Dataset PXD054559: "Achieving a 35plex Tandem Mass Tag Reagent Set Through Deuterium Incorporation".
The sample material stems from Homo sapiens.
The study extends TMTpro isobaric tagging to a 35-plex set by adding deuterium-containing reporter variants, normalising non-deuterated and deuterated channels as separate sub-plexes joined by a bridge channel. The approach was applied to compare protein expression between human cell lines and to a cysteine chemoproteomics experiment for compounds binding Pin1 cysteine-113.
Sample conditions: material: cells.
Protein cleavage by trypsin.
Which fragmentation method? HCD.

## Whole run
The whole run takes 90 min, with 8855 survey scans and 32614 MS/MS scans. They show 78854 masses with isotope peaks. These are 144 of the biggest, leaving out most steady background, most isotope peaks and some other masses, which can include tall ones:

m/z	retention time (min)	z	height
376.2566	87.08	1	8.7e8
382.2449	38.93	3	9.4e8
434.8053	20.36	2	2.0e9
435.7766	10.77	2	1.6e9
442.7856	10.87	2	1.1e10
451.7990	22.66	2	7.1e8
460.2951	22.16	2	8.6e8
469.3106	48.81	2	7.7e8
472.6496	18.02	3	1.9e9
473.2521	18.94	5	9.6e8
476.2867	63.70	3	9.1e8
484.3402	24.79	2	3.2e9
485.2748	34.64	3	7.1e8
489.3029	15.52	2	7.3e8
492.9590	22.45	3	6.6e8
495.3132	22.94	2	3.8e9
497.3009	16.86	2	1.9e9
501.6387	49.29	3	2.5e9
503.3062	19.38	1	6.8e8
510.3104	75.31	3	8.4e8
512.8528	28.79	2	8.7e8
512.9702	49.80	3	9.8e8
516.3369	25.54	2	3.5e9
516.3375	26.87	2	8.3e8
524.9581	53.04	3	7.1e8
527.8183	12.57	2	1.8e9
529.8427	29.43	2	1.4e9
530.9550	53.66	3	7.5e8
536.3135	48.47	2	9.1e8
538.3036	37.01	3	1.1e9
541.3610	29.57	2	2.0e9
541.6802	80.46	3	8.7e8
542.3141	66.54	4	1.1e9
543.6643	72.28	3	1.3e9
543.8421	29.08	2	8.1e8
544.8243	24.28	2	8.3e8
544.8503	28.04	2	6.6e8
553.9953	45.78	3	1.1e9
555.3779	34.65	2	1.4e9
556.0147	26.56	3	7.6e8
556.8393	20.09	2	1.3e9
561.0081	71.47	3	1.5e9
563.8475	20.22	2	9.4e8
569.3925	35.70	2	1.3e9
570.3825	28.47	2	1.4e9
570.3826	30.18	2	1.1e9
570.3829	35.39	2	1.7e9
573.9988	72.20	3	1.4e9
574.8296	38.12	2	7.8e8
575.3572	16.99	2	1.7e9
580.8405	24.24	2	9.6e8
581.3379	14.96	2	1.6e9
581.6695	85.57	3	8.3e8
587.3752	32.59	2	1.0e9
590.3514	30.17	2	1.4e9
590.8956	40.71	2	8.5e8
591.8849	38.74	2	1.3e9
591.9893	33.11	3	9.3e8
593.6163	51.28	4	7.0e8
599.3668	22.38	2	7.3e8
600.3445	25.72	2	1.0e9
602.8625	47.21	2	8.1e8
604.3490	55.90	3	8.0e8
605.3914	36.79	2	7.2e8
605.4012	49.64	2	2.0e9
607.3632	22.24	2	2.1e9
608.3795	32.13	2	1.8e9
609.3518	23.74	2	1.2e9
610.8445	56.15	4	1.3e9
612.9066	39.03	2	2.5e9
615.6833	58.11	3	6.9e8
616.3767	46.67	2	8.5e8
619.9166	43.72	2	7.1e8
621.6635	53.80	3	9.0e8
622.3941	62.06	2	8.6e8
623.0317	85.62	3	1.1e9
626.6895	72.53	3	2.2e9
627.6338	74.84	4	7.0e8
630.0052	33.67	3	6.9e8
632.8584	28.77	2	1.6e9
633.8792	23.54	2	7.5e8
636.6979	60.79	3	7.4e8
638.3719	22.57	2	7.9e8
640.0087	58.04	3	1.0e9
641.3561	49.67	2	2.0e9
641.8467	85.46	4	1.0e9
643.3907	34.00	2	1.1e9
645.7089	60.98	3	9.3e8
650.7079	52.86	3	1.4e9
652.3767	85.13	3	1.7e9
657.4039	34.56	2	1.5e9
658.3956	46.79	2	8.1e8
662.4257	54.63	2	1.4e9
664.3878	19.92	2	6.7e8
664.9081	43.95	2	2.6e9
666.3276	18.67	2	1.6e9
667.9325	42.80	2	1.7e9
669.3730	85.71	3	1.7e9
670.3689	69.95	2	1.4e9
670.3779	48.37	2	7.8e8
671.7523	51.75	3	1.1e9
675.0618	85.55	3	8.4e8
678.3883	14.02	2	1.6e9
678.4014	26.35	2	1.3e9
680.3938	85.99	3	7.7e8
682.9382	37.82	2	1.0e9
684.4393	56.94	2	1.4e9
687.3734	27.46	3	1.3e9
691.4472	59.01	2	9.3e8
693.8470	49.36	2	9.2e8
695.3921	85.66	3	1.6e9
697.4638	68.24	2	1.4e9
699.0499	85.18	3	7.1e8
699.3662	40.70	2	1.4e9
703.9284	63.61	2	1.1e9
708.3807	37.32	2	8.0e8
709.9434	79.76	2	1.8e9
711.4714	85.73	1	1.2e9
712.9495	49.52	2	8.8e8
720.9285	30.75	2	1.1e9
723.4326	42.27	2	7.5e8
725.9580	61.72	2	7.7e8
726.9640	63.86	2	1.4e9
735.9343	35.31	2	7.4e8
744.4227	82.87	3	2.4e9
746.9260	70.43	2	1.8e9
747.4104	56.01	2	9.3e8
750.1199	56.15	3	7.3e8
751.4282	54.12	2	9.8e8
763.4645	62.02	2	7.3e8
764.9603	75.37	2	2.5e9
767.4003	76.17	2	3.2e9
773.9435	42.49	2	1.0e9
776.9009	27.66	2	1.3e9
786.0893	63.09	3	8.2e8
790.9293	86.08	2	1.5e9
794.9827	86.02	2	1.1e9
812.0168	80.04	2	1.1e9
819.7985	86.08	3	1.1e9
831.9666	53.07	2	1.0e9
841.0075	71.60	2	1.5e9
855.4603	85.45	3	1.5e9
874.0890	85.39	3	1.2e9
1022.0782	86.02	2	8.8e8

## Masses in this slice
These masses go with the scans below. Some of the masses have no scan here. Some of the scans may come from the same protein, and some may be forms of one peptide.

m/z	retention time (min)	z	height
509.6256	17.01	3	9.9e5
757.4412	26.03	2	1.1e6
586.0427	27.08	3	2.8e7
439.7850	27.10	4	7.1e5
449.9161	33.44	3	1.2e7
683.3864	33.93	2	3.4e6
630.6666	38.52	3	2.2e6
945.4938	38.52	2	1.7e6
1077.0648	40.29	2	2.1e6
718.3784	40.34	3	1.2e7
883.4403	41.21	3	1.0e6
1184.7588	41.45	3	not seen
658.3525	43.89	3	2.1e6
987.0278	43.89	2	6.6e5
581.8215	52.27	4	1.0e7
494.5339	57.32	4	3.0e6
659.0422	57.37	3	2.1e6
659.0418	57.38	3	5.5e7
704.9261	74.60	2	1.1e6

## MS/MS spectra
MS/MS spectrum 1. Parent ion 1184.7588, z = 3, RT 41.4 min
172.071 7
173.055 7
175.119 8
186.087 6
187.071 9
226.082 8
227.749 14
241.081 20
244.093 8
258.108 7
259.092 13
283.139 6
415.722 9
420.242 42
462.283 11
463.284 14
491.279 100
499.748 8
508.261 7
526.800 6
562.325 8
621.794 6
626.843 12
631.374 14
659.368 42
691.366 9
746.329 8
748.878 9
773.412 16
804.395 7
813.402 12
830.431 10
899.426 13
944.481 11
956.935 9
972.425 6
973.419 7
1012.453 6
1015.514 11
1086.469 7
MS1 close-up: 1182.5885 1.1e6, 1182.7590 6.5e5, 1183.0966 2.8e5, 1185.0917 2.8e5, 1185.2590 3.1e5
Candidate sequences: none found

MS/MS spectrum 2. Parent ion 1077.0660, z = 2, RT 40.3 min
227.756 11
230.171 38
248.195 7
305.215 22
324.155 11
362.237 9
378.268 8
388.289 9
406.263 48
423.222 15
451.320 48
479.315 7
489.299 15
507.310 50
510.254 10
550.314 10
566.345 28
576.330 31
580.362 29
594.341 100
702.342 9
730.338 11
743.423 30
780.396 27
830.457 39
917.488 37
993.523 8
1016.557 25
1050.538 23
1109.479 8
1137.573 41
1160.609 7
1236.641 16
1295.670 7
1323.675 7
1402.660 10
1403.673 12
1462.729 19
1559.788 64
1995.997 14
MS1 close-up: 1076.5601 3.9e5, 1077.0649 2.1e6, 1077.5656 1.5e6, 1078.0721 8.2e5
Candidate sequences:
  [TMTpro]-TTSPPEVSGYSYEK[TMTpro] (very high, 99%)
From: Microtubule-associated protein 1B (MAP1B, P46821)
Fragment assignments: 305.215 [tag ion] | 324.155 [internal PPE] | 378.268 [a1] | 406.263 [b1] | 423.222 [internal PPEV] | 451.320 [y1] | 479.315 [a2] | 489.299 [b2-H2O] | 507.310 [b2] | 510.254 [internal PPEVS] | 566.345 [a3] | 576.330 [b3-H2O] | 580.362 [y2] | 594.341 [b3] | 743.423 [y3] | 780.396 [y11++] | 830.457 [y4] | 917.488 [b6] | 993.523 [y5] | 1016.557 [b7] | 1050.538 [y6] | 1137.573 [y7] | 1160.609 [b9] | 1236.641 [y8] | 1295.670 [a10] | 1323.675 [b10] | 1462.729 [y10] | 1559.788 [y11]

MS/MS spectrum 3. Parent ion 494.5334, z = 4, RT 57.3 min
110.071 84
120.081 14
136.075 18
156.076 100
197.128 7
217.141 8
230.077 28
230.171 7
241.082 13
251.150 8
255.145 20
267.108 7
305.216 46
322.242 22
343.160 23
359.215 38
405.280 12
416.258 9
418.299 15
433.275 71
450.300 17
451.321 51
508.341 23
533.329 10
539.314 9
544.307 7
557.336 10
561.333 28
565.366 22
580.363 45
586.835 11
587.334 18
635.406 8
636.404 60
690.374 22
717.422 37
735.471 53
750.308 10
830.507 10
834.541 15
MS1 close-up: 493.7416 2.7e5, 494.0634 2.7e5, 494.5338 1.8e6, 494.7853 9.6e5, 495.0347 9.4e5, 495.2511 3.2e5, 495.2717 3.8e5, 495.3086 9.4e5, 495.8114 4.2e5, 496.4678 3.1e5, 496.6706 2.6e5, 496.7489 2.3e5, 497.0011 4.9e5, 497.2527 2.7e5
Candidate sequences:
  [TMTpro]-QQELDNLLHEK[TMTpro] (very high, 99%)
From: Transducin beta-like protein 3 (TBL3, Q12788)
Fragment assignments: 110.071 [H immonium] | 230.077 [internal DN] | 251.150 [internal LH] | 267.108 [internal HE] | 305.216 [tag ion] | 343.160 [internal LDN] | 359.215 [y3++] | 405.280 [a1] | 433.275 [b1] | 451.321 [y1] | 544.307 [b2-NH3] | 561.333 [b2] | 580.363 [y2] | 586.835 [y7++] | 690.374 [b3] | 717.422 [y3] | 830.507 [y4]

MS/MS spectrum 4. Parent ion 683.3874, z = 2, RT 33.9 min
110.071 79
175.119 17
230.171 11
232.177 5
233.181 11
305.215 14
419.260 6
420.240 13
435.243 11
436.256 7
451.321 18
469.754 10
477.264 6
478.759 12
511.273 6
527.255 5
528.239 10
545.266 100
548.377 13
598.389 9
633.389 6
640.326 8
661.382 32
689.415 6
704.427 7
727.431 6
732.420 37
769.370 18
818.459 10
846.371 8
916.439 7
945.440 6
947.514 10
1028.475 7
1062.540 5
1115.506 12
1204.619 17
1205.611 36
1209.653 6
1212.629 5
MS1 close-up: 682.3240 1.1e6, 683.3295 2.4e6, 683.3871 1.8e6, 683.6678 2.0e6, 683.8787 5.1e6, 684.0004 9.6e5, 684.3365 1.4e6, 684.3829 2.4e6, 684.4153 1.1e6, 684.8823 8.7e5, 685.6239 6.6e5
Candidate sequences:
  [TMTpro]-MFSSSAK[TMTpro] (low, 60%)
From: Small ribosomal subunit protein eS7 (RPS7, P62081), if the peptide is right
Fragment assignments: 305.215 [tag ion] | 436.256 [b1] | 451.321 [y1]
Likely also present: [TMTpro]-LGGEAHSM[Oxidation]VWDPSGER (3+, m/z 683.33): 175.119 [y1] | 545.266 [y5] | 661.382 [b4] | 732.420 [b5] | 846.371 [y7] | 945.440 [y8]

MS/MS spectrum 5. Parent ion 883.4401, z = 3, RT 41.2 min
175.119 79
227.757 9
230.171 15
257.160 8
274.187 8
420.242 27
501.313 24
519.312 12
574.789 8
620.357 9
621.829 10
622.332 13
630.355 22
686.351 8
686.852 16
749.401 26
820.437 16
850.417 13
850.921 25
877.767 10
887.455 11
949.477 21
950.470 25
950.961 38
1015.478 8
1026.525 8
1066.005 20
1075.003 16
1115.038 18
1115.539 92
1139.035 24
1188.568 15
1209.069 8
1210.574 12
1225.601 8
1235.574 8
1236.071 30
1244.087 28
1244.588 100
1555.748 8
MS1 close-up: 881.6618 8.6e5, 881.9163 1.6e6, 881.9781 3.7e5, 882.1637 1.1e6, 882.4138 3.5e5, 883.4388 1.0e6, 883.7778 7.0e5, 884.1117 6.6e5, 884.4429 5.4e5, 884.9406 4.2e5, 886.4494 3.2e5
Candidate sequences:
  [TMTpro]-DVTEAEQAEEQARQEEQVVR (very high, 99%)
From: Transducin beta-like protein 3 (TBL3, Q12788)
Fragment assignments: 175.119 [y1] | 257.160 [y2-NH3] | 274.187 [y2] | 420.242 [b1] | 501.313 [y4] | 519.312 [b2] | 620.357 [b3] | 621.829 [y10++] | 622.332 [y10++ isotope] | 630.355 [y5] | 686.351 [y11++] | 749.401 [b4] | 820.437 [b5] | 850.417 [y14++] | 850.921 [y14++ isotope] | 877.767 [p-NH3+++] | 887.455 [y7] | 949.477 [b6] | 1026.525 [y8-NH3] | 1115.038 [y19++]

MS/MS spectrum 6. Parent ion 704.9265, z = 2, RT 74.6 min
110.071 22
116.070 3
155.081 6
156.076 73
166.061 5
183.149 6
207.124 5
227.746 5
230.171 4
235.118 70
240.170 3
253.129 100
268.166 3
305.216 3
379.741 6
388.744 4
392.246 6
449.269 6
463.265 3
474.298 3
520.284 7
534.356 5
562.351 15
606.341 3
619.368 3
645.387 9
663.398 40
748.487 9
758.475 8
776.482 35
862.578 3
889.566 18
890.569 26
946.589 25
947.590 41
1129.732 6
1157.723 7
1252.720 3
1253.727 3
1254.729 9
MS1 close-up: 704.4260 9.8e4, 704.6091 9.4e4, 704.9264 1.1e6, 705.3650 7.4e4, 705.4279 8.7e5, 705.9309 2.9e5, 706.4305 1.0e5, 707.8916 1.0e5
Candidate sequences:
  [TMTpro]-SGLTLLGPLPH (very high, 99%)
From: Espin-like protein (ESPNL, Q6ZVH7)
Fragment assignments: 110.071 [H immonium] | 155.081 [internal GP] | 156.076 [y1] | 235.118 [y2-H2O] | 253.129 [y2] | 268.166 [internal LGP] | 305.216 [tag ion] | 392.246 [b1] | 449.269 [b2] | 463.265 [y4] | 520.284 [y5] | 534.356 [a3] | 562.351 [b3] | 645.387 [b4-H2O] | 663.398 [b4] | 748.487 [a5] | 758.475 [b5-H2O] | 776.482 [b5] | 889.566 [b6] | 946.589 [b7]

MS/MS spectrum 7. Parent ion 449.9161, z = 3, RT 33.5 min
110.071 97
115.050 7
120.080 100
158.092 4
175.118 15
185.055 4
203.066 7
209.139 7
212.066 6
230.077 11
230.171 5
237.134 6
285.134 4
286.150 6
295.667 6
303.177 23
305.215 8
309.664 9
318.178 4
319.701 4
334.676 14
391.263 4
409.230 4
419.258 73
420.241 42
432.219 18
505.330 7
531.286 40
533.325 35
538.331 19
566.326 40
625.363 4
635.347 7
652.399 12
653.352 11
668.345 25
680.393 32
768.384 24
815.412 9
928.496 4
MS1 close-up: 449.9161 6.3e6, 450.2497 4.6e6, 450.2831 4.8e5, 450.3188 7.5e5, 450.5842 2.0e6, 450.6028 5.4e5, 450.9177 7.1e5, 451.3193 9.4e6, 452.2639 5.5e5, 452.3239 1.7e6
Candidate sequences:
  [TMTpro]-DLFHVEQR (very high, 99%)
From: Girdin (CCDC88A, Q3V6T2)
Fragment assignments: 110.071 [H immonium] | 120.080 [F immonium] | 158.092 [y1-NH3] | 175.118 [y1] | 209.139 [internal HV-CO] | 237.134 [internal HV] | 285.134 [internal FH] | 286.150 [y2-NH3] | 303.177 [y2] | 305.215 [tag ion] | 334.676 [y5++] | 409.230 [b4++] | 420.241 [b1] | 432.219 [y3] | 505.330 [a2] | 531.286 [y4] | 533.325 [b2] | 652.399 [a3] | 668.345 [y5] | 680.393 [b3] | 815.412 [y6] | 928.496 [y7]

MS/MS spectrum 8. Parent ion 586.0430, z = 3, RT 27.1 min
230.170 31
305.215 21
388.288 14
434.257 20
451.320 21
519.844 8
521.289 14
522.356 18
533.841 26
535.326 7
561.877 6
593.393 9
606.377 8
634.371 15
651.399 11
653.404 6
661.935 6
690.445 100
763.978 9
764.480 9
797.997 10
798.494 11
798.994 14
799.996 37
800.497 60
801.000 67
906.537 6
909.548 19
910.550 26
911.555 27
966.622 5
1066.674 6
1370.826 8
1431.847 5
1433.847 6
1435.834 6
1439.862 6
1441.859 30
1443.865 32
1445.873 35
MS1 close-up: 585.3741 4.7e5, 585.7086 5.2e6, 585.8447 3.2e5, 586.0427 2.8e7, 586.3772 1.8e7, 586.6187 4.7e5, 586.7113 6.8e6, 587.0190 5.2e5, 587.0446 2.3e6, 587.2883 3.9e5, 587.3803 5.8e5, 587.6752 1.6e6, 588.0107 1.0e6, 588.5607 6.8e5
Candidate sequences:
  [TMTpro]-ESLK[TMTpro]PAAK[TMTpro] (very high, 99%)
From: Microtubule-associated protein 1B (MAP1B, P46821)
Fragment assignments: 305.215 [tag ion] | 434.257 [b1] | 451.320 [y1] | 521.289 [b2] | 522.356 [y2] | 533.841 [b4++] | 561.877 [y5++] | 593.393 [y3] | 606.377 [a3] | 634.371 [b3] | 653.404 [b7++] | 661.935 [y7++] | 690.445 [y4] | 1066.674 [b4]

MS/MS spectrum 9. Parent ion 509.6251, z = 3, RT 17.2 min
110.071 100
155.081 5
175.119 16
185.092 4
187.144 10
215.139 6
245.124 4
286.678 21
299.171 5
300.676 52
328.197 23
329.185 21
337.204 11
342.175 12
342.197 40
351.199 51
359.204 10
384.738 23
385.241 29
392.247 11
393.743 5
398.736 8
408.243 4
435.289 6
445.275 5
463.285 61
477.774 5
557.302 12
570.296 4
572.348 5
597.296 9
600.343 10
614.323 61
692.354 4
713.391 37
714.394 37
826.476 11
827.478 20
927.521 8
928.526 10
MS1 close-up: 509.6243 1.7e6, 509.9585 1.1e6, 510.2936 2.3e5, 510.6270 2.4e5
Candidate sequences:
  [TMTpro]-SAHTLVGPTPSR (very high, 99%)
From: Isoform 3 of Treacle protein (TCOF1, Q13428-3)
Fragment assignments: 110.071 [H immonium] | 155.081 [internal GP] | 175.119 [y1] | 185.092 [internal PS] | 187.144 [internal TL-CO] | 215.139 [internal TL] | 245.124 [y2-NH3] | 300.676 [b3++] | 342.175 [y3-NH3] | 342.197 [b4-H2O++] | 351.199 [b4++] | 359.204 [y3] | 392.247 [b1] | 398.736 [b5-H2O++] | 435.289 [a2] | 445.275 [b2-H2O] | 463.285 [b2] | 557.302 [y5] | 572.348 [a3] | 597.296 [y6-NH3] | 600.343 [b3] | 614.323 [y6] | 713.391 [y7] | 826.476 [y8] | 927.521 [y9]

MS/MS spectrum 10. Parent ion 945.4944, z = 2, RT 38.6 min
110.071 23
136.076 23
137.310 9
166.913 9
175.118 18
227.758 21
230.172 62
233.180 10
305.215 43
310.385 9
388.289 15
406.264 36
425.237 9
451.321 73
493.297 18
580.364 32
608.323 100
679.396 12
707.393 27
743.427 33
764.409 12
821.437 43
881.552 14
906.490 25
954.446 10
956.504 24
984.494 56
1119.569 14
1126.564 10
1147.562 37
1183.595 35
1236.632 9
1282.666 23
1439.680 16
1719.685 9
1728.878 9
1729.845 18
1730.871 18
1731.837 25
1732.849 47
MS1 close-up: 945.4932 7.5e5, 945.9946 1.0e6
Candidate sequences:
  [TMTpro]-TSDVGGYYYEK[TMTpro] (very high, 99%)
From: Microtubule-associated protein 1B (MAP1B, P46821)
Fragment assignments: 136.076 [Y immonium] | 305.215 [tag ion] | 406.264 [b1] | 451.321 [y1] | 493.297 [b2] | 580.364 [y2] | 608.323 [b3] | 679.396 [a4] | 707.393 [b4] | 743.427 [y3] | 764.409 [b5] | 821.437 [b6] | 906.490 [y4] | 956.504 [a7] | 984.494 [b7] | 1119.569 [a8] | 1126.564 [y6] | 1147.562 [b8] | 1183.595 [y7] | 1282.666 [y8] | 1439.680 [b10]

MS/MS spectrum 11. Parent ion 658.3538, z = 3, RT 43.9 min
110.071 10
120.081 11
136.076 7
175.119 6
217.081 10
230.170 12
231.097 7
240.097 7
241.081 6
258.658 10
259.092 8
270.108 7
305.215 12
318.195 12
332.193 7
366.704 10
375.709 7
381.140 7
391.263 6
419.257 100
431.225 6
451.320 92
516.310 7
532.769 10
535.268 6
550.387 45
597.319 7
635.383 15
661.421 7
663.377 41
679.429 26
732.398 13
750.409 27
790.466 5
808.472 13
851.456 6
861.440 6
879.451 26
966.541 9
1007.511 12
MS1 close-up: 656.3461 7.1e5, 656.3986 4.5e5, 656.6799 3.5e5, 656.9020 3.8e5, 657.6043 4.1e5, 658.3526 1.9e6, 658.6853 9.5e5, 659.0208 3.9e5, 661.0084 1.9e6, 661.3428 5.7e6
Candidate sequences:
  [TMTpro]-NPFSEQGTEEVK[TMTpro] (very high, 99%)
From: Girdin (CCDC88A, Q3V6T2)
Fragment assignments: 120.081 [F immonium] | 217.081 [internal SE] | 231.097 [internal TE] | 241.081 [internal EE-H2O] | 259.092 [internal EE] | 305.215 [tag ion] | 391.263 [a1] | 419.257 [b1] | 451.320 [y1] | 516.310 [b2] | 550.387 [y2] | 635.383 [a3] | 661.421 [y3-H2O] | 663.377 [b3] | 679.429 [y3] | 732.398 [b4-H2O] | 750.409 [b4] | 790.466 [y4-H2O] | 808.472 [y4] | 851.456 [a5] | 861.440 [b5-H2O] | 879.451 [b5] | 966.541 [y6] | 1007.511 [b6]

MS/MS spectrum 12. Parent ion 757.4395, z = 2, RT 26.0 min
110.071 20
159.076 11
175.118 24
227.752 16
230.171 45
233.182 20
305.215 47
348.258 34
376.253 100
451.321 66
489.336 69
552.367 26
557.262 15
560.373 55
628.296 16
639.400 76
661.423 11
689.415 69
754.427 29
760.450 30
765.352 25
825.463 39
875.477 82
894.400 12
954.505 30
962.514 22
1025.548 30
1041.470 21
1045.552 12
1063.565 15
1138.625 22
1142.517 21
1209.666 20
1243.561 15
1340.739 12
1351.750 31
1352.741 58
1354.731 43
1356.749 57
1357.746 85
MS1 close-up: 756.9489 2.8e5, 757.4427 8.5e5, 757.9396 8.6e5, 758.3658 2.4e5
Candidate sequences:
  [TMTpro]-ALAEADSTK[TMTpro] (very high, 99%)
From: Zinc finger and BTB domain-containing protein 3 (ZBTB3, Q9H5J0)
Fragment assignments: 305.215 [tag ion] | 348.258 [a1] | 376.253 [b1] | 451.321 [y1] | 489.336 [b2] | 552.367 [y2] | 560.373 [b3] | 639.400 [y3] | 661.423 [a4] | 689.415 [b4] | 754.427 [y4] | 760.450 [b5] | 825.463 [y5] | 875.477 [b6] | 954.505 [y6] | 962.514 [b7] | 1025.548 [y7] | 1045.552 [b8-H2O] | 1063.565 [b8] | 1138.625 [y8]

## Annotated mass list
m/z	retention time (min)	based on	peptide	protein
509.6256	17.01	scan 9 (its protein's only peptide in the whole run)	[TMTpro]-SAHTLVGPTPSR	TCOF1 (rests on one peptide)
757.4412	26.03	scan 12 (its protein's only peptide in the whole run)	[TMTpro]-ALAEADSTK[TMTpro]	ZBTB3 (rests on one peptide)
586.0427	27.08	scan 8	[TMTpro]-ESLK[TMTpro]PAAK[TMTpro]	MAP1B
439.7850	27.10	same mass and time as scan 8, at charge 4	[TMTpro]-ESLK[TMTpro]PAAK[TMTpro]	MAP1B
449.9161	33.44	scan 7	[TMTpro]-DLFHVEQR	CCDC88A
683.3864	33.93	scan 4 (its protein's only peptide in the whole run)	[TMTpro]-MFSSSAK[TMTpro] (uncertain)	RPS7, if the peptide is right (rests on one peptide)
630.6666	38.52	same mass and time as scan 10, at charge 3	[TMTpro]-TSDVGGYYYEK[TMTpro]	MAP1B
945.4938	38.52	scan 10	[TMTpro]-TSDVGGYYYEK[TMTpro]	MAP1B
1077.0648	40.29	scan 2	[TMTpro]-TTSPPEVSGYSYEK[TMTpro]	MAP1B
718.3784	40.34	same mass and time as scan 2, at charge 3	[TMTpro]-TTSPPEVSGYSYEK[TMTpro]	MAP1B
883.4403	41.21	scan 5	[TMTpro]-DVTEAEQAEEQARQEEQVVR	TBL3
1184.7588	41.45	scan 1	no label	-
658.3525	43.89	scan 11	[TMTpro]-NPFSEQGTEEVK[TMTpro]	CCDC88A
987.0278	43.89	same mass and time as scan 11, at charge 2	[TMTpro]-NPFSEQGTEEVK[TMTpro]	CCDC88A
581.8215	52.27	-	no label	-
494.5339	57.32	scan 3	[TMTpro]-QQELDNLLHEK[TMTpro]	TBL3
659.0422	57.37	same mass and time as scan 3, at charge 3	[TMTpro]-QQELDNLLHEK[TMTpro]	TBL3
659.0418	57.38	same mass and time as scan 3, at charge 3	[TMTpro]-QQELDNLLHEK[TMTpro]	TBL3
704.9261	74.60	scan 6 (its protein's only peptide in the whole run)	[TMTpro]-SGLTLLGPLPH	ESPNL (rests on one peptide)

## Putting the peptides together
- Scans 2, 8 and 10: 3 peptides of Microtubule-associated protein 1B (MAP1B, P46821). These scans cover residues 543-550, 1898-1908 and 1963-1976 of its 2468 residues.
- Scans 3 and 5: 2 peptides of Transducin beta-like protein 3 (TBL3, Q12788). These scans cover residues 634-664 of its 808 residues.
- Scans 7 and 11: 2 peptides of Girdin (CCDC88A, Q3V6T2). These scans cover residues 111-122 and 1350-1357 of its 1871 residues.